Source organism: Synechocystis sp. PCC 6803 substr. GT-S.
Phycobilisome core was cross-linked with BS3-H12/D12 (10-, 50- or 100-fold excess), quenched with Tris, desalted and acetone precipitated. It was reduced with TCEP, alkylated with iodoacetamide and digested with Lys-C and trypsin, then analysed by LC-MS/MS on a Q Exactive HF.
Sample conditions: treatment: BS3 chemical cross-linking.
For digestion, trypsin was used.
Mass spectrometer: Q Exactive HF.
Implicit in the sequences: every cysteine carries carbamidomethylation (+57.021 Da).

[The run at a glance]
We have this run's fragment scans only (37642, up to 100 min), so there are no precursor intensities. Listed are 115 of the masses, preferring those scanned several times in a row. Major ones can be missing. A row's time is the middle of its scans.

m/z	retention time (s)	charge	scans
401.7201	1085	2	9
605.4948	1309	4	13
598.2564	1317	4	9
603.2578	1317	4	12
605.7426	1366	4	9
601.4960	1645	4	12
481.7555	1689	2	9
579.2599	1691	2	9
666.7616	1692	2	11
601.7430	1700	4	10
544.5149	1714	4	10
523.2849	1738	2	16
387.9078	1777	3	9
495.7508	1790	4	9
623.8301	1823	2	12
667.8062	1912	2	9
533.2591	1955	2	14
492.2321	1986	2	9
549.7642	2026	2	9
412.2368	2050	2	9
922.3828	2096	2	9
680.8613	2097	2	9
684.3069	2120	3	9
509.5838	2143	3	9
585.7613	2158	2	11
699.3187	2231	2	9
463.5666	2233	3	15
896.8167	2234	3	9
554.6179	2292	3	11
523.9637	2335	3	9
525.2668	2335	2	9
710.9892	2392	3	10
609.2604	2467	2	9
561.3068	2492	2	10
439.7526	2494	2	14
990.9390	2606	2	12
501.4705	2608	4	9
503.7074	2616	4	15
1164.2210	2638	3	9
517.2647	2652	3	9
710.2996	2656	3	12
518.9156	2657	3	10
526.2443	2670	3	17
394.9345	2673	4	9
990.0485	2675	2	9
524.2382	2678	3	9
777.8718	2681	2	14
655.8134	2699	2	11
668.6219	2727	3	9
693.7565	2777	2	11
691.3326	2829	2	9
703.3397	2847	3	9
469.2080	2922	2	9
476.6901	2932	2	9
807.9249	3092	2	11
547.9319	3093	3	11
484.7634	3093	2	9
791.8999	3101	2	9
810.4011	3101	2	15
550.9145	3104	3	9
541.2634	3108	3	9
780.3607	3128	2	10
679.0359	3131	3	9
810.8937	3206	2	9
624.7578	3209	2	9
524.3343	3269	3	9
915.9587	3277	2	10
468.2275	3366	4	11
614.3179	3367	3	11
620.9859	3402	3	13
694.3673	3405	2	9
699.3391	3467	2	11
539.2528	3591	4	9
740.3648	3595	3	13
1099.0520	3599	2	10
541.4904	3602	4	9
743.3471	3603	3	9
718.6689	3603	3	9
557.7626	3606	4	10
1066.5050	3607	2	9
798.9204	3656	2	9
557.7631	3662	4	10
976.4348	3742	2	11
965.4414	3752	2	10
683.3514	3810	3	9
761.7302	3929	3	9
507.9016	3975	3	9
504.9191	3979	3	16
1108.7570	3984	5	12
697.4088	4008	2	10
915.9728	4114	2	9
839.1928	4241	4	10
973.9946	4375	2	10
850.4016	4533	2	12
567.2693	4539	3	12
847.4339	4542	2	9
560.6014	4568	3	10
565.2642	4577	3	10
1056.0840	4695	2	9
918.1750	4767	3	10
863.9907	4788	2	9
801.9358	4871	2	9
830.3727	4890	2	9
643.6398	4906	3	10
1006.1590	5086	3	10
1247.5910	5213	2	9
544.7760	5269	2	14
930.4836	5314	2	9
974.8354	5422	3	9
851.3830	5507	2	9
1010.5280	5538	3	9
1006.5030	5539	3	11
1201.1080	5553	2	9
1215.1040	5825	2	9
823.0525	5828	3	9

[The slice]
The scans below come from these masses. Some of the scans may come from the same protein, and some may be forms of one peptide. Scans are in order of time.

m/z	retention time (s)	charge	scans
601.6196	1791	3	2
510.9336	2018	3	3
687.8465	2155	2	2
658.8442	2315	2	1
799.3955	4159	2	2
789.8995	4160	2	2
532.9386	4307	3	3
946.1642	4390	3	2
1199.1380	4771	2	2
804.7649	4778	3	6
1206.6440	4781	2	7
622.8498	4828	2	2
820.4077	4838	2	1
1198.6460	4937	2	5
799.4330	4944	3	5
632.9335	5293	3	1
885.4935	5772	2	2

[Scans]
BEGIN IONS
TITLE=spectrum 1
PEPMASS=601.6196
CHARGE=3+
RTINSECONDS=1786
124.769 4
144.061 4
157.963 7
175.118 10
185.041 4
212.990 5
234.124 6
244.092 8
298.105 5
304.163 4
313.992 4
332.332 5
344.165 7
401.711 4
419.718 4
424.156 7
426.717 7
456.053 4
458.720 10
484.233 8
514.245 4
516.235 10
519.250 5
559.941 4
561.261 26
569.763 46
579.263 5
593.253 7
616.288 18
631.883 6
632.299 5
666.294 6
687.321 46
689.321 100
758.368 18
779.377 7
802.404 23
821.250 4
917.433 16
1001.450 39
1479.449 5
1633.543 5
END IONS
Top candidate: RMQEAAAQDLGAEQER
Match probability: 0.99
Fragment ions: y1 175.12, int(QD) 244.09, y2 304.16, b6(2+) 344.17, y7(2+) 401.71, y9-H2O(2+) 514.25, y4 561.26, b5 616.29, y5 632.30, b6 687.32, y6 689.32, b7 758.37, y7 802.40, y8 917.43, b9 1001.45

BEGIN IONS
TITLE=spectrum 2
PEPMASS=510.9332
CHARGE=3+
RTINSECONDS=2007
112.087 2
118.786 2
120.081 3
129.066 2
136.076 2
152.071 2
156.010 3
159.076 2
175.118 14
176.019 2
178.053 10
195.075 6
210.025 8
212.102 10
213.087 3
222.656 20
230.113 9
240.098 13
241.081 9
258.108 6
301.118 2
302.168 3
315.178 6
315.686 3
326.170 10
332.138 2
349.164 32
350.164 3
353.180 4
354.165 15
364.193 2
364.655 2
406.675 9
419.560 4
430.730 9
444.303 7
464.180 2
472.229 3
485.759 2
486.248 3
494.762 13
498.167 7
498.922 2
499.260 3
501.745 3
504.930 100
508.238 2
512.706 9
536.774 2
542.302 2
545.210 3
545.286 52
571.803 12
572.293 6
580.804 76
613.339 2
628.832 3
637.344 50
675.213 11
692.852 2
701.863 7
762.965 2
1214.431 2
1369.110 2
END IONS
Top candidate: QEIATQTEADLRR
Match probability: 0.99
Fragment ions: imm R-NH3 112.09, y1 175.12, y3(2+) 222.66, a2 230.11, b2-H2O 240.10, b2-NH3 241.08, b2 258.11, y5(2+) 315.69, b3-H2O 353.18, b3-NH3 354.17, y7(2+) 430.73, y3 444.30, y8-H2O(2+) 485.76, y8-NH3(2+) 486.25, y8(2+) 494.76, parent-H2O(3+) 504.93, y9-NH3(2+) 536.77, y4-NH3 542.30, y9(2+) 545.29, y10-H2O(2+) 571.80, y10-NH3(2+) 572.29, y10(2+) 580.80, y5-NH3 613.34, y11-NH3(2+) 628.83, y11(2+) 637.34, y12(2+) 701.86

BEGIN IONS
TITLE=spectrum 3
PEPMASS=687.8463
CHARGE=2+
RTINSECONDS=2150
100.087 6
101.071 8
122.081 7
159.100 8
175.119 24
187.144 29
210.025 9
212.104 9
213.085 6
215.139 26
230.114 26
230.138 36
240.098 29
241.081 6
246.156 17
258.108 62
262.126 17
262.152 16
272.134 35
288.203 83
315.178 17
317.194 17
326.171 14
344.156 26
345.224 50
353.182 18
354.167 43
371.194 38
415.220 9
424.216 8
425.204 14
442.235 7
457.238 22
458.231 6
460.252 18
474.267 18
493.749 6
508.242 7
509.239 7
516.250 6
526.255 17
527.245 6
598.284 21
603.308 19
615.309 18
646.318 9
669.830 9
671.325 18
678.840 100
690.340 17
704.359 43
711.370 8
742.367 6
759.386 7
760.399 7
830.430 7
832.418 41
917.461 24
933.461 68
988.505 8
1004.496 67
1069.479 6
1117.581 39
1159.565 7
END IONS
Relative to scan 2, the neutral mass is about 156.10 Da lighter. The peaks in common include scan 2's b2 and y1. Moved by the same mass: that scan's y3 to 288.20 (y2 here).
Top candidate: QEIATQTEADLR
Match probability: 0.99
Fragment ions: a1 101.07, y1 175.12, a2 230.11, b2-H2O 240.10, b2-NH3 241.08, b2 258.11, y2 288.20, b3-H2O 353.18, b3-NH3 354.17, b3 371.19, int(EIAT) 415.22, b4-H2O 424.22, b4-NH3 425.20, b4 442.24, y4-NH3 457.24, y8-H2O(2+) 458.23, y4 474.27, y9-H2O(2+) 493.75, b5-NH3 526.26, y5 603.31, y11-NH3(2+) 615.31, b6 671.33, parent-H2O(2+) 678.84, y6 704.36, y7 832.42, y8 933.46, y9 1004.50, b10-H2O 1069.48, y10 1117.58

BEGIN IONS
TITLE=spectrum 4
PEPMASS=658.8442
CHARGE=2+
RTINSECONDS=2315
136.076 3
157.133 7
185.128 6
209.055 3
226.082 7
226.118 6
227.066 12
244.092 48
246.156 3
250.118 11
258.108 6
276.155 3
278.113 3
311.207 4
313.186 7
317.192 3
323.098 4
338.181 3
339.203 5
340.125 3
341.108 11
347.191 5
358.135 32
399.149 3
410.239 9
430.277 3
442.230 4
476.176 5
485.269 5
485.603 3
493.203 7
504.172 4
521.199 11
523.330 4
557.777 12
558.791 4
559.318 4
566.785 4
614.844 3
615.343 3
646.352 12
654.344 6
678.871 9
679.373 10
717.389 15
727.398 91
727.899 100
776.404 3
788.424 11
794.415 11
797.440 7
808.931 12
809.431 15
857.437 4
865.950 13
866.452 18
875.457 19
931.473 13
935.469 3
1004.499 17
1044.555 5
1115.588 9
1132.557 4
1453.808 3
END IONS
Top candidate: ALQESAASELAAR
Match probability: 0.99
Fragment ions: a2 157.13, b2 185.13, y2 246.16, b3 313.19, y3 317.19, y4 430.28, b4 442.23, y11-H2O(2+) 557.78, y5 559.32, y11(2+) 566.79, y6 646.35, y7 717.39, y8 788.42, y9 875.46, y10 1004.50, y11 1132.56
Probably co-isolated: DQNYPGAIAIHHPNVAEK/3 at m/z 658.67, with b2 244.09, y2 276.16, y3 347.19, b3 358.14, b4 521.20, y7 794.42, y8 931.47, y9 1044.56, y10 1115.59

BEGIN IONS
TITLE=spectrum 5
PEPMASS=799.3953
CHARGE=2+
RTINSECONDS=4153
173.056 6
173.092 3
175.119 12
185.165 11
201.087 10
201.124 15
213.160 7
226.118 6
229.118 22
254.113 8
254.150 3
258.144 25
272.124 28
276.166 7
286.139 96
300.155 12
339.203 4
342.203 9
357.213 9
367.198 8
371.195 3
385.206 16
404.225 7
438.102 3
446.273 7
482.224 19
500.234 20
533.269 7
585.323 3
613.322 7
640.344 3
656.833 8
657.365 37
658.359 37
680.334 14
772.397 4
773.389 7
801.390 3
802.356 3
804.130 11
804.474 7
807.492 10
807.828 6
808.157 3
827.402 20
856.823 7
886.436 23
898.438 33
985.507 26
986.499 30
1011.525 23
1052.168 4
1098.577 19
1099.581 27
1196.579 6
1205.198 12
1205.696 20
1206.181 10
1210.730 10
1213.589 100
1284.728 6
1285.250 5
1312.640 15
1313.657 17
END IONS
Top candidate: DGLVN[Deamidated]SIAFFETQR
Match probability: 0.99
Fragment ions: b2 173.06, y1 175.12, int(LV-CO) 185.17, int(SI) 201.12, int(LV) 213.16, a3 258.14, b3 286.14, a4 357.21, b4-H2O 367.20, b4 385.21, y3 404.23, b5-H2O 482.22, b5 500.23, y4 533.27, y11(2+) 656.83, y5 680.33, y6 827.40, y7 898.44, y8 1011.53, y10 1213.59, y11 1312.64

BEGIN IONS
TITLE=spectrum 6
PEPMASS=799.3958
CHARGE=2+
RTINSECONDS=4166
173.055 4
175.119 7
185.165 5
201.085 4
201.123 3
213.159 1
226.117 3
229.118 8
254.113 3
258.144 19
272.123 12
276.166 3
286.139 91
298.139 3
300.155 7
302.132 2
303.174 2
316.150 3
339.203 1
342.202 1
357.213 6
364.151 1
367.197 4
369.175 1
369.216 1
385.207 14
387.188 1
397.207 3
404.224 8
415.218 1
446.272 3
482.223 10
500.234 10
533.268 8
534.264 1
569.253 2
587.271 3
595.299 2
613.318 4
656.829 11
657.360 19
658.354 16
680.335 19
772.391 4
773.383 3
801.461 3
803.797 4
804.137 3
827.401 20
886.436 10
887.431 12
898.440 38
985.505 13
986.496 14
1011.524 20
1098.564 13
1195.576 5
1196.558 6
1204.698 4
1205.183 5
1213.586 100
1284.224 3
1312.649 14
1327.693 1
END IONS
Same precursor as scan 5 and at about the same time. Recurring here: scan 5's y4, y5, y6, y7, y8, y10, y11 and y11(2+).
Top candidate: DGLVN[Deamidated]SIAFFETQR
Match probability: 0.99
Fragment ions: b2 173.06, y1 175.12, int(LV-CO) 185.17, int(SI) 201.12, int(LV) 213.16, a3 258.14, b3 286.14, int(N[Deamidated]SI-H2O) 298.14, int(VN[Deamidated]S) 302.13, y2 303.17, int(N[Deamidated]SI) 316.15, a4 357.21, b4-H2O 367.20, b4 385.21, int(N[Deamidated]SIA) 387.19, y3 404.22, int(LVN[Deamidated]S) 415.22, b5-H2O 482.22, b5 500.23, y4 533.27, b6-H2O 569.25, b6 587.27, y11(2+) 656.83, y5 680.34, y6 827.40, y7 898.44, y8 1011.52, y9 1098.56, y10-H2O 1195.58, y10-NH3 1196.56, y10 1213.59, y11 1312.65

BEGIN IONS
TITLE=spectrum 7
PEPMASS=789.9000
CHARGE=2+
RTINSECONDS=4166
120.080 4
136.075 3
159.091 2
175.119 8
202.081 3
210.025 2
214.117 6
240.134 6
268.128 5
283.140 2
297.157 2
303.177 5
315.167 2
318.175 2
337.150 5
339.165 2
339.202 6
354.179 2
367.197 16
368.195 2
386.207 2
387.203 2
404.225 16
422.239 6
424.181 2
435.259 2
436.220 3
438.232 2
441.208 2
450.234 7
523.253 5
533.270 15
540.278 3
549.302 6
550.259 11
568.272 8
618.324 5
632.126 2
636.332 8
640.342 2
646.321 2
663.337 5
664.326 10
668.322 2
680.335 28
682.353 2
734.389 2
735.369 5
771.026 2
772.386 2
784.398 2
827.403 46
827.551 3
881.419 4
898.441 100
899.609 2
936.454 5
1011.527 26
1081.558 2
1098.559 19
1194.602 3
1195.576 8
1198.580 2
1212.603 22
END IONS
Against scan 5, this peptide measures about 18.99 Da lighter. Recurring here: scan 5's y1, y3, y4, y5, y6, y7 and y8.
Top candidate: D[Dehydrated]GLVNSIAFFETQR
Match probability: 0.85
Fragment ions: imm F 120.08, y1 175.12, int(NS) 202.08, int(VN) 214.12, a3 240.13, b3 268.13, int(NSI-H2O) 297.16, y2 303.18, int(NSI) 315.17, a4 339.20, b4 367.20, y3 404.23, y7-NH3(2+) 441.21, y4 533.27, a6 540.28, b6-H2O 550.26, b6 568.27, b7-NH3 664.33, y5 680.34, b8-H2O 734.39, b8-NH3 735.37, y6 827.40, y7-NH3 881.42, y7 898.44, y8 1011.53, y9 1098.56, y10-NH3 1195.58, y10 1212.60

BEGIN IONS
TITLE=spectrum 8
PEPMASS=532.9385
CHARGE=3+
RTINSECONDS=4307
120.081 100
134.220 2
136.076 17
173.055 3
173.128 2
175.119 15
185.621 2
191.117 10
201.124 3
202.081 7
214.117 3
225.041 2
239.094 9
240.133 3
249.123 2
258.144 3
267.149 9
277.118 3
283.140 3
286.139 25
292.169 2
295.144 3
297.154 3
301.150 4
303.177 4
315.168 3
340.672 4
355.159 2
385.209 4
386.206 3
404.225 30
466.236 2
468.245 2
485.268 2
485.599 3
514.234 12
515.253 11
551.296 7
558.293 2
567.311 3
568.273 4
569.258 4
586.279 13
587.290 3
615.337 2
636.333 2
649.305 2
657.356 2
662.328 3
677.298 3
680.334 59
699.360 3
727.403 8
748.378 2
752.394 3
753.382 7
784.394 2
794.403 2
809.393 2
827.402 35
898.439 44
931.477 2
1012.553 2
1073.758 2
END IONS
Compared with scan 5, this peptide measures about 0.98 Da lighter. Recurring here: scan 5's b2, b3, b4, y1, y3, y5, y6 and y7.
Top candidate: DGLVNSIAFFETQR
Match probability: 0.99
Fragment ions: imm F 120.08, b2 173.06, int(SI-CO) 173.13, y1 175.12, int(SI) 201.12, int(NS) 202.08, int(VN) 214.12, int(FE-CO) 249.12, a3 258.14, int(FF-CO) 267.15, int(FE) 277.12, int(VNS-H2O) 283.14, b3 286.14, int(FF) 295.14, int(NSI-H2O) 297.15, int(VNS) 301.15, y2 303.18, int(NSI) 315.17, y5(2+) 340.67, b4 385.21, int(NSIA) 386.21, y3 404.23, y4-H2O 515.25, b6-H2O 568.27, b6-NH3 569.26, b6 586.28, y5-H2O 662.33, y5 680.33, b7 699.36, b8-H2O 752.39, b8-NH3 753.38, y6-H2O 809.39, y6 827.40, y7 898.44

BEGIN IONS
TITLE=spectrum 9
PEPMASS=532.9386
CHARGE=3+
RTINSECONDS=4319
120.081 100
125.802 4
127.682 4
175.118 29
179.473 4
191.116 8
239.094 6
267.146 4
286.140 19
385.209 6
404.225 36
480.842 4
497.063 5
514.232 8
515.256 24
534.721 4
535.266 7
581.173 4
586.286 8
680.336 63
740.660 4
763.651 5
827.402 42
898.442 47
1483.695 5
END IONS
The same precursor as scan 8 and at about the same time. The peaks in common include that scan's b3, b4, b6, y1, y3, y5, y6 and y7.
Top candidate: DGLVNSIAFFETQR
Match probability: 0.99
Fragment ions: imm F 120.08, y1 175.12, b3 286.14, b4 385.21, y3 404.23, y4-H2O 515.26, b6 586.29, y5 680.34, y6 827.40, y7 898.44

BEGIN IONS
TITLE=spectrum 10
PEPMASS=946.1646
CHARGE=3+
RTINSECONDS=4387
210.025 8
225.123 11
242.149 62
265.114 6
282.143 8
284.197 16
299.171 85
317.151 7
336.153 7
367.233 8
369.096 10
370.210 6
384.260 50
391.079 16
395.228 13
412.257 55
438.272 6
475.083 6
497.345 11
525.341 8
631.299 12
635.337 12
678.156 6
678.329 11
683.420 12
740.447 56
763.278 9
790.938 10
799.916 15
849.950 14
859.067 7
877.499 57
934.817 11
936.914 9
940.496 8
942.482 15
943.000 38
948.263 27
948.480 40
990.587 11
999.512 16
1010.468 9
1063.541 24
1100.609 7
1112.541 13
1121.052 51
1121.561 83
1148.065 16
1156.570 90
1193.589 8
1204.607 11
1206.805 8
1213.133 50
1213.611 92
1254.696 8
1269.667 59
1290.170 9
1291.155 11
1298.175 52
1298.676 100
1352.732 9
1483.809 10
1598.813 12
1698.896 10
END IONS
Top candidate: LQGLIADQNWVDTQTYIHGPLGQLR
Match probability: 0.99
Fragment ions: b2-NH3 225.12, b2 242.15, b3-NH3 282.14, int(GLI) 284.20, b3 299.17, a4 384.26, b4-NH3 395.23, b4 412.26, a5 497.35, b5 525.34, y6 683.42, y7 740.45, y14(2+) 799.92, y8 877.50, parent-NH3(3+) 940.50, y16(2+) 942.48, y9 990.59, y17(2+) 999.51, y18(2+) 1063.54, y19-NH3(2+) 1112.54, y19(2+) 1121.05, b10-H2O 1121.56, y20-NH3(2+) 1148.07, y20(2+) 1156.57, y21-NH3(2+) 1204.61, y21(2+) 1213.13, y11 1254.70, y22(2+) 1269.67, y23(2+) 1298.18, y23(2+) M+1 1298.68, y13 1483.81, y14 1598.81

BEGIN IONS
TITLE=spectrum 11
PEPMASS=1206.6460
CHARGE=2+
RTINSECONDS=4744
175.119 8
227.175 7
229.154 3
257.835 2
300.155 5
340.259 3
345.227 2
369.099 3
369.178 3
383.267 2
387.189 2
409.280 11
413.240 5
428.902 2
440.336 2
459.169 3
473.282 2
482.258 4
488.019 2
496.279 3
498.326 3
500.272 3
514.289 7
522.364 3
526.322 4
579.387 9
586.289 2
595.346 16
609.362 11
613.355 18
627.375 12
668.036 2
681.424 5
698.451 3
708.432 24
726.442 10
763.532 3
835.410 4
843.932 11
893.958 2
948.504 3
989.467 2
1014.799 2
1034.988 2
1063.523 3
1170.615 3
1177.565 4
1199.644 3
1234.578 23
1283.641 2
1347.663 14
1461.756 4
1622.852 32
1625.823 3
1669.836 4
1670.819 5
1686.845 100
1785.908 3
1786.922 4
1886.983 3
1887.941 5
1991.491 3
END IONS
Top candidate: LLIGETVPEILGNDLTM[Oxidation]NQGIR
Match probability: 0.99
Fragment ions: y1 175.12, b2 227.18, int(IGE) 300.16, b3 340.26, y3 345.23, int(GETV) 387.19, int(LIGE) 413.24, y4 473.28, a5 498.33, b5 526.32, b6-H2O 609.36, b6 627.38, b7-H2O 708.43, b7 726.44, y7 835.41, y15(2+) 843.93, y8 948.50, y9 1063.52, y10 1177.57, y11 1234.58, y12 1347.66, y15-CH4SO 1622.85, y15-NH3 1669.84, y15 1686.85, y16 1785.91, y16 M+1 1786.92, y17 1886.98

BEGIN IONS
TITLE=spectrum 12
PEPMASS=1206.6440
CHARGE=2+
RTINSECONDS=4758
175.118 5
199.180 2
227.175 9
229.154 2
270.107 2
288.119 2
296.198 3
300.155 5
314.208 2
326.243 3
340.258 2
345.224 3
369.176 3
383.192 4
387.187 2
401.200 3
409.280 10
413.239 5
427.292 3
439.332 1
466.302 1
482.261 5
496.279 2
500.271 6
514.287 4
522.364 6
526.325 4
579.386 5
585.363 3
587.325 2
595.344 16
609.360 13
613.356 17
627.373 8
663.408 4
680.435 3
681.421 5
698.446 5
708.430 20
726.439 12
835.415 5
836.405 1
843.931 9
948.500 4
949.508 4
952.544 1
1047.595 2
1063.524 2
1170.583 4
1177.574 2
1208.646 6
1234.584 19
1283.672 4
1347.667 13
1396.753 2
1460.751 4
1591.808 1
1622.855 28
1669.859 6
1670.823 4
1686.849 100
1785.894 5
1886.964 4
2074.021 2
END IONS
The same precursor as scan 11 and at about the same time. Shared peaks include scan 11's y9, y10, y11, y12, y15, y15(2+), y16 and y17.
Top candidate: LLIGETVPEILGNDLTM[Oxidation]NQGIR
Match probability: 0.99
Fragment ions: y1 175.12, a2 199.18, b2 227.18, int(GET-H2O) 270.11, int(GET) 288.12, int(IGE) 300.16, b3 340.26, y3 345.22, int(GETV) 387.19, int(IGET) 401.20, int(LIGE) 413.24, b5 526.33, y5 587.33, b6-H2O 609.36, b6 627.37, a7 698.45, b7-H2O 708.43, b7 726.44, y7 835.42, y15(2+) 843.93, y8 948.50, y8 M+1 949.51, b9 952.54, b10-H2O 1047.60, y9 1063.52, y11-CH4SO 1170.58, y10 1177.57, y11 1234.58, y12-CH4SO 1283.67, y12 1347.67, y13-CH4SO 1396.75, y13 1460.75, y15-CH4SO 1622.86, y15 1686.85, y16 1785.89, y17 1886.96

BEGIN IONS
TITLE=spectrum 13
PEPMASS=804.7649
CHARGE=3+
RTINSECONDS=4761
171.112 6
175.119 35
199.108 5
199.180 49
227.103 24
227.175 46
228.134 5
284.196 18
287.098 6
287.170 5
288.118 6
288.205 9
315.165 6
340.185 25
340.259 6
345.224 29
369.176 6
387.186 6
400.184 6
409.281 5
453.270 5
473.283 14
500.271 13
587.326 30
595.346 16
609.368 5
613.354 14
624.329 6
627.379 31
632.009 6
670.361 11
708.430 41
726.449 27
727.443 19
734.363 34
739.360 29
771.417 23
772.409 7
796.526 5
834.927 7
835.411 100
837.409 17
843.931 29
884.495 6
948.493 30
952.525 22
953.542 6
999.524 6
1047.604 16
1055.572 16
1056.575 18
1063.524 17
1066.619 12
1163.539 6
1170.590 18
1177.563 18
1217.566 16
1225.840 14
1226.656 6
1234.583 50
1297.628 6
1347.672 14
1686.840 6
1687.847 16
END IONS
The same neutral mass as scan 12, in a different charge state and at about the same time. The peaks in common include that scan's y7, y8, y9, y10, y11, y12, y15 and y15(2+).
Top candidate: LLIGETVPEILGNDLTM[Oxidation]NQGIR
Match probability: 0.99
Fragment ions: int(IG) 171.11, y1 175.12, int(PE-CO) 199.11, a2 199.18, int(PE) 227.10, b2 227.18, int(LIG) 284.20, int(GND) 287.10, int(GET) 288.12, y2 288.21, int(PEI) 340.19, b3 340.26, y3 345.22, int(GETV) 387.19, int(LGND) 400.18, int(PEIL) 453.27, y4 473.28, y5 587.33, b6-H2O 609.37, b6 627.38, y6-CH4SO 670.36, b7-H2O 708.43, b7 726.45, y6 734.36, y15-H2O(2+) 834.93, y7 835.41, y15(2+) 843.93, y8-CH4SO 884.50, y8 948.49, b9 952.53, y9-CH4SO 999.52, b10-H2O 1047.60, y9 1063.52, y11-CH4SO 1170.59, y10 1177.56, y11-NH3 1217.57, y11 1234.58, y12 1347.67, y15 1686.84

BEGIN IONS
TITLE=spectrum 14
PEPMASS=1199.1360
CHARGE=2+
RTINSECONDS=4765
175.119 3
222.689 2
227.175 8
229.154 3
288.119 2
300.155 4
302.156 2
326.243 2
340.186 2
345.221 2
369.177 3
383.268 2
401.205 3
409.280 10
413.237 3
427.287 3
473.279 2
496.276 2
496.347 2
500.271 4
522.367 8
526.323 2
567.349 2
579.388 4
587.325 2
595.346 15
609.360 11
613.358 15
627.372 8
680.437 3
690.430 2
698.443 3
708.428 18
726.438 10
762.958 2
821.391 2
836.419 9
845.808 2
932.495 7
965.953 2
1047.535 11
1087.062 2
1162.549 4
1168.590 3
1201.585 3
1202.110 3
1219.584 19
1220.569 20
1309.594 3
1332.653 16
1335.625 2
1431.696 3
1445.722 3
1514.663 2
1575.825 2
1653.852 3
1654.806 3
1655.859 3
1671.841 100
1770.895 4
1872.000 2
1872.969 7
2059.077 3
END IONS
Against scan 13, this peptide measures about 15.02 Da lighter. Shared peaks include that scan's b2, b6, b7, y1, y3, y4 and y5. Shifted by that mass, divided by the ion's charge: scan 13's y10 to 1162.55, y11 to 1219.58, y12 to 1332.65, y15 to 1671.84, y15(2+) to 836.42.
Top candidate: LLIGETVPEILGN[Deamidated]DLTMNQGIR
Match probability: 0.99
Fragment ions: y1 175.12, b2 227.18, int(GET) 288.12, int(IGE) 300.16, int(PEI) 340.19, y3 345.22, int(IGET) 401.21, int(LIGE) 413.24, y4 473.28, b5 526.32, y5 587.33, b6-H2O 609.36, b6 627.37, a7 698.44, b7-H2O 708.43, b7 726.44, y15(2+) 836.42, y8 932.50, y9 1047.54, y10 1162.55, y11 1219.58, y12 1332.65, y13 1445.72, y15-NH3 1654.81, y15 1671.84, y16 1770.90

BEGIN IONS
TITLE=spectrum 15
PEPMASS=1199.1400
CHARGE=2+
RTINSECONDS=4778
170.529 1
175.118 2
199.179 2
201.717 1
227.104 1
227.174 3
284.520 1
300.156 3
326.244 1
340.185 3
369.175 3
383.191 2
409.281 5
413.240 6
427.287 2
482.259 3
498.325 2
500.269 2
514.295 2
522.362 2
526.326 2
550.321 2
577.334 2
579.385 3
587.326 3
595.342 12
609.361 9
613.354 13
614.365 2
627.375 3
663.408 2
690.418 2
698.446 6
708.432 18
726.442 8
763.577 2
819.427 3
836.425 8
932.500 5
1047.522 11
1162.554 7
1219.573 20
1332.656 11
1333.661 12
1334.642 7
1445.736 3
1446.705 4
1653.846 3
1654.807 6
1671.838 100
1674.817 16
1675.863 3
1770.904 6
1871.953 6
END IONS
The same precursor as scan 14 and at about the same time. The peaks in common include scan 14's y9, y10, y11, y12, y13, y15, y15(2+) and y16.
Top candidate: LLIGETVPEILGN[Deamidated]DLTMNQGIR
Match probability: 0.99
Fragment ions: y1 175.12, a2 199.18, int(PE) 227.10, b2 227.17, int(IGE) 300.16, int(PEI) 340.19, int(LIGE) 413.24, a5 498.33, b5 526.33, y5 587.33, b6-H2O 609.36, b6 627.38, a7 698.45, b7-H2O 708.43, b7 726.44, y7 819.43, y15(2+) 836.43, y8 932.50, y9 1047.52, y10 1162.55, y11 1219.57, y12 1332.66, y12 M+1 1333.66, y13 1445.74, y15-H2O 1653.85, y15-NH3 1654.81, y15 1671.84, y16 1770.90, y17 1871.95

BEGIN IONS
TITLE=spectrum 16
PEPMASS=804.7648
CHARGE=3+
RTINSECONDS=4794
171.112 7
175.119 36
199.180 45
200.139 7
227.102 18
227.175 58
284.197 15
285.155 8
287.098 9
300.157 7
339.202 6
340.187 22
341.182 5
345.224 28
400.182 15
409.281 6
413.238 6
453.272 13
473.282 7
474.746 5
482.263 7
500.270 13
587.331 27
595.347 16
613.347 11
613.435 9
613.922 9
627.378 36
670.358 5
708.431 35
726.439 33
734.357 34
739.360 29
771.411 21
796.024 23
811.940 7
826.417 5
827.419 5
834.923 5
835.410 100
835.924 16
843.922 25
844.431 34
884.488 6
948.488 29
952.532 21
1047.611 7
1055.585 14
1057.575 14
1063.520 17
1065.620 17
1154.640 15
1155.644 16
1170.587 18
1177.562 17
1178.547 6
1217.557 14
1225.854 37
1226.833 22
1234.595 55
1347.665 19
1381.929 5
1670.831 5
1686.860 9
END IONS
Same precursor as scan 13. The peaks in common include that scan's y7, y8, y9, y10, y11, y12, y15 and y15(2+).
Top candidate: LLIGETVPEILGNDLTM[Oxidation]NQGIR
Match probability: 0.99
Fragment ions: int(IG) 171.11, y1 175.12, a2 199.18, int(PE) 227.10, b2 227.18, int(LIG) 284.20, int(LGN) 285.16, int(GND) 287.10, int(IGE) 300.16, int(PEI) 340.19, y3 345.22, int(LGND) 400.18, int(LIGE) 413.24, int(PEIL) 453.27, y4 473.28, y8(2+) 474.75, y5 587.33, b6 627.38, y6-CH4SO 670.36, b7-H2O 708.43, b7 726.44, y6 734.36, y7-CH4SO 771.41, y15-H2O(2+) 834.92, y7 835.41, y15(2+) 843.92, y15(2+) M+1 844.43, y8-CH4SO 884.49, y8 948.49, b9 952.53, b10-H2O 1047.61, y9 1063.52, b10 1065.62, y11-CH4SO 1170.59, y10 1177.56, y11-NH3 1217.56, y11 1234.60, y12 1347.67, y15 1686.86

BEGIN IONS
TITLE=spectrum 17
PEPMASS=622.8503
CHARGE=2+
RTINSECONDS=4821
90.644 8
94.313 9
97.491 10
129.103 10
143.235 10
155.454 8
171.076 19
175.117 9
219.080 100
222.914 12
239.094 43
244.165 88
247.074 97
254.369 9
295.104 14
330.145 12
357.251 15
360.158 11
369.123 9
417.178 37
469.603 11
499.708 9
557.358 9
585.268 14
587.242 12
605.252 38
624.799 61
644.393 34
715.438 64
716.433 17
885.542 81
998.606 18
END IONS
Top candidate: DMLGLASSLLPK
Match probability: 0.99
Fragment ions: y1-H2O 129.10, a2 219.08, y2 244.17, b2 247.07, y3 357.25, b3 360.16, b4 417.18, y5 557.36, y6 644.39, y7 715.44, y9 885.54, y10 998.61

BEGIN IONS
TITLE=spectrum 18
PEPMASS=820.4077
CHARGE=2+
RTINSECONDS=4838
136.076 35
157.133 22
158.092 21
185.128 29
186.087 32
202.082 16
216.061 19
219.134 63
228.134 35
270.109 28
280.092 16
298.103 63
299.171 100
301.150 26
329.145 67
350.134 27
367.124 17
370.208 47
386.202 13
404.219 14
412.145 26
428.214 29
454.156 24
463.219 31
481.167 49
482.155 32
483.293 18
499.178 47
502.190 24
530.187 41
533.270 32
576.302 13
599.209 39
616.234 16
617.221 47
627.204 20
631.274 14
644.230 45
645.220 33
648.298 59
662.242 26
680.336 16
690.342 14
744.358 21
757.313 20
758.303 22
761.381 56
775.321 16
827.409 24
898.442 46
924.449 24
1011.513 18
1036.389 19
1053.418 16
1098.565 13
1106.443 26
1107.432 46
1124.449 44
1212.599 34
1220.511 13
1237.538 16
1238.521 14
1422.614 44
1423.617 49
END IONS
Compared with scan 9, the neutral mass is about 43.01 Da heavier. The peaks in common include scan 9's y5, y6 and y7. Moved by the same mass: that scan's b3 to 329.15, b4 to 428.21.
Top candidate: [Carbamyl]-DGLVNSIAFFETQR
Match probability: 0.85
Fragment ions: y1-NH3 158.09, b2 216.06, a3 301.15, b3 329.15, b4 428.21, y4 533.27, y5 680.34, y6 827.41, y7 898.44, y9 1098.57, y10 1212.60

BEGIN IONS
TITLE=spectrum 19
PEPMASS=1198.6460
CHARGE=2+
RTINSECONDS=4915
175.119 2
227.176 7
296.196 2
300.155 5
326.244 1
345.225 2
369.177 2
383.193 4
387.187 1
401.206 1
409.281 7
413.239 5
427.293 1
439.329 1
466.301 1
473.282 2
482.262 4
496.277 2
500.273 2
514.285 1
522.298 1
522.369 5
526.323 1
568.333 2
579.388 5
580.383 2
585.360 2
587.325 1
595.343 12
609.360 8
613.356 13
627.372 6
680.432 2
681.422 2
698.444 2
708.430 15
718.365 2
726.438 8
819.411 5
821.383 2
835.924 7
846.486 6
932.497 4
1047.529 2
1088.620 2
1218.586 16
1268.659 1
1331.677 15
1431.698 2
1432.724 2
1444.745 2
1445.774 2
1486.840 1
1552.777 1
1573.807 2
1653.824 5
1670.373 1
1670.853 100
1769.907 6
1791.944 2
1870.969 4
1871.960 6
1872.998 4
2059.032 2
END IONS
Compared with scan 14, this peptide measures about 0.98 Da lighter. Recurring here: that scan's b6, b7, y1, y3, y4, y5, y8 and y9. Shifted by that mass, divided by the ion's charge: scan 14's y11 to 1218.59, y12 to 1331.68, y13 to 1444.75, y15 to 1670.85, y15(2+) to 835.92.
Top candidate: LLIGETVPEILGNDLTMNQGIR
Match probability: 0.99
Fragment ions: y1 175.12, b2 227.18, int(IGE) 300.16, y3 345.23, int(GETV) 387.19, int(IGET) 401.21, int(LIGE) 413.24, y4 473.28, b5 526.32, y5 587.33, b6-H2O 609.36, b6 627.37, a7 698.44, b7-H2O 708.43, y6 718.37, b7 726.44, y7 819.41, y15(2+) 835.92, y8 932.50, y9 1047.53, y11 1218.59, y12 1331.68, y13 1444.75, y14 1573.81, y15-NH3 1653.82, y15 1670.85, y16 1769.91, b17-H2O 1791.94, y17 1870.97, y17 M+1 1871.96

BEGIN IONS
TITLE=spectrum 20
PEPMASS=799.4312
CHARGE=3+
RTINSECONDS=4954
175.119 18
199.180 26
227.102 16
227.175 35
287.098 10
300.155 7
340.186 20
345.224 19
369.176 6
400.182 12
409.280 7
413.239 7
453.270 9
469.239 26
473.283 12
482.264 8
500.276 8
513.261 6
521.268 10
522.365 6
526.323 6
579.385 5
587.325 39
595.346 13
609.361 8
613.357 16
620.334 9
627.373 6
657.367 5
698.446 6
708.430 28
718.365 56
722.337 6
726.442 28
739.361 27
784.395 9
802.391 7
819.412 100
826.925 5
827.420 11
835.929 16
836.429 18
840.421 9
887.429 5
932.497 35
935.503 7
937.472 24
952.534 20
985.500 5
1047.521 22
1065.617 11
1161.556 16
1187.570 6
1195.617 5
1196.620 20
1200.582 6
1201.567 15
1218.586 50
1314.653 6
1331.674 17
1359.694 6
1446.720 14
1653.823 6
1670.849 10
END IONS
Same neutral mass as scan 19, in a different charge state. Shared peaks include scan 19's y6, y7, y8, y9, y11, y12, y15 and y15(2+).
Top candidate: LLIGETVPEILGNDLTMNQGIR
Match probability: 0.99
Fragment ions: y1 175.12, a2 199.18, int(PE) 227.10, b2 227.18, int(GND) 287.10, int(IGE) 300.16, int(PEI) 340.19, y3 345.22, int(LGND) 400.18, int(LIGE) 413.24, int(PEIL) 453.27, y4 473.28, b5 526.32, y5 587.33, b6-H2O 609.36, b6 627.37, a7 698.45, b7-H2O 708.43, y6 718.37, b7 726.44, y7-NH3 802.39, y7 819.41, y15-H2O(2+) 826.93, y15-NH3(2+) 827.42, y15(2+) 835.93, y15(2+) M+1 836.43, y8 932.50, b9 952.53, y9 1047.52, b10 1065.62, y10 1161.56, y11-H2O 1200.58, y11-NH3 1201.57, y11 1218.59, y12-NH3 1314.65, y12 1331.67, y15-NH3 1653.82, y15 1670.85

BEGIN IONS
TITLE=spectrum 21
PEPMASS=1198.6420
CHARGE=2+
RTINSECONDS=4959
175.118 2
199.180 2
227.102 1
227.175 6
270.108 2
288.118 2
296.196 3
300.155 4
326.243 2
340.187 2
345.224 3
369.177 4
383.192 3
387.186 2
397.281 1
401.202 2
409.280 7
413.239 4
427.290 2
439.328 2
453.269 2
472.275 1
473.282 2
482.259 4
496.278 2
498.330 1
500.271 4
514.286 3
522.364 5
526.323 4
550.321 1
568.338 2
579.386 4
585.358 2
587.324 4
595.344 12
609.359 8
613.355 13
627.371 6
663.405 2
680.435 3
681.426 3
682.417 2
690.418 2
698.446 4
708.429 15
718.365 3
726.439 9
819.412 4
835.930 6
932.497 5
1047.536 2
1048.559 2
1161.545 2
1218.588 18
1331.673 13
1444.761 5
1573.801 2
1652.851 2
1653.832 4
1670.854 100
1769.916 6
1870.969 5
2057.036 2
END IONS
The same neutral mass as scan 20, at another charge and at about the same time. The peaks in common include scan 20's y5, y6, y7, y8, y11, y12, y15 and y15(2+).
Top candidate: LLIGETVPEILGNDLTMNQGIR
Match probability: 0.99
Fragment ions: y1 175.12, a2 199.18, int(PE) 227.10, b2 227.18, int(GET-H2O) 270.11, int(GET) 288.12, int(IGE) 300.16, int(PEI) 340.19, y3 345.22, int(GETV) 387.19, b4 397.28, int(IGET) 401.20, int(LIGE) 413.24, int(PEIL) 453.27, y4 473.28, a5 498.33, b5 526.32, y5 587.32, b6-H2O 609.36, b6 627.37, a7 698.45, b7-H2O 708.43, y6 718.37, b7 726.44, y7 819.41, y15(2+) 835.93, y8 932.50, y11 1218.59, y12 1331.67, y13 1444.76, y14 1573.80, y15-H2O 1652.85, y15-NH3 1653.83, y15 1670.85, y16 1769.92, y17 1870.97, y19 2057.04

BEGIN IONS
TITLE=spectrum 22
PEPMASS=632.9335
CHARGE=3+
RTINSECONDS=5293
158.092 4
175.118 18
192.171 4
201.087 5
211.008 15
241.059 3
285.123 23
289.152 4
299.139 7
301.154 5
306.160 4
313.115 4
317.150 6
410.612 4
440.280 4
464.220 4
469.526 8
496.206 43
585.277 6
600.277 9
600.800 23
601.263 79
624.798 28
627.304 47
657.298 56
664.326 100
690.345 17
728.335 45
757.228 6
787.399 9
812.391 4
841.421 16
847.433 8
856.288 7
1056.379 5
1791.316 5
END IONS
Top candidate: none found

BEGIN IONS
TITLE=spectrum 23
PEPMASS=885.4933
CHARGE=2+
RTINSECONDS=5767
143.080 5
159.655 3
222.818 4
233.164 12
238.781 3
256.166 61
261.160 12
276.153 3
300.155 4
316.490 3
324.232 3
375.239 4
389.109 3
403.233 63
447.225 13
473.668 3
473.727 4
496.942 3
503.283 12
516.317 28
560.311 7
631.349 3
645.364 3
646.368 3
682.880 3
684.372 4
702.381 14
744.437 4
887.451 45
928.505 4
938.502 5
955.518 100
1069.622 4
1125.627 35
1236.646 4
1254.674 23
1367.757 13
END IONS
Top candidate: [Carbamyl]-VLFLEGLPNLQNLEK
Match probability: 0.90
Fragment ions: b1 143.08, int(LF-CO) 233.16, b2 256.17, int(LF) 261.16, y2 276.15, int(LEG) 300.16, a3 375.24, b3 403.23, int(FLEG) 447.23, y4 503.28, b4 516.32, y5 631.35, b5 645.36, y12(2+) 684.37, b6 702.38, y6 744.44, y8-NH3 938.50, y8 955.52, y10 1125.63, y11-H2O 1236.65, y11 1254.67, y12 1367.76

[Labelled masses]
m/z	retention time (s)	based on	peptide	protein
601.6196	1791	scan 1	RMQEAAAQDLGAEQER	atpF
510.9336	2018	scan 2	QEIATQTEADLRR	atpF
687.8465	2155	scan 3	QEIATQTEADLR	atpF
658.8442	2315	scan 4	ALQESAASELAAR	atpG
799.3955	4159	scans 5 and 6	DGLVN[Deamidated]SIAFFETQR	bfrB
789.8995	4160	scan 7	D[Dehydrated]GLVNSIAFFETQR	bfrB
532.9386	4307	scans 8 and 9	DGLVNSIAFFETQR	bfrB
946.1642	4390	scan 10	LQGLIADQNWVDTQTYIHGPLGQLR	psbQ
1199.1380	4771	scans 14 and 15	LLIGETVPEILGN[Deamidated]DLTMNQGIR	bfrB
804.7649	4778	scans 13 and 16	LLIGETVPEILGNDLTM[Oxidation]NQGIR	bfrB
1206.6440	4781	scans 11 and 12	LLIGETVPEILGNDLTM[Oxidation]NQGIR	bfrB
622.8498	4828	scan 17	DMLGLASSLLPK	psbQ
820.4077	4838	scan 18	[Carbamyl]-DGLVNSIAFFETQR	bfrB
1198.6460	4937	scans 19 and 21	LLIGETVPEILGNDLTMNQGIR	bfrB
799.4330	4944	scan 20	LLIGETVPEILGNDLTMNQGIR	bfrB
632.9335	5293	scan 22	not assigned	-
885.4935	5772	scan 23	[Carbamyl]-VLFLEGLPNLQNLEK	bfrB

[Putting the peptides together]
- Scans 1, 2 and 3: 3 peptides of ATP synthase subunit b (atpF, P27181). These scans cover residues 108-135 of its 179 residues.
- Scans 5, 6, 7, 8, 9, 11, 12, 13, 14, 15, 16, 18, 19, 20, 21 and 23: 3 peptides of Bacterioferritin BfrB (bfrB, P73287). These scans cover residues 62-112 of its 157 residues.
- Scans 10 and 17: 2 peptides of CyanoQ (psbQ, P73048). These scans cover residues 59-83 and 85-96 of its 149 residues.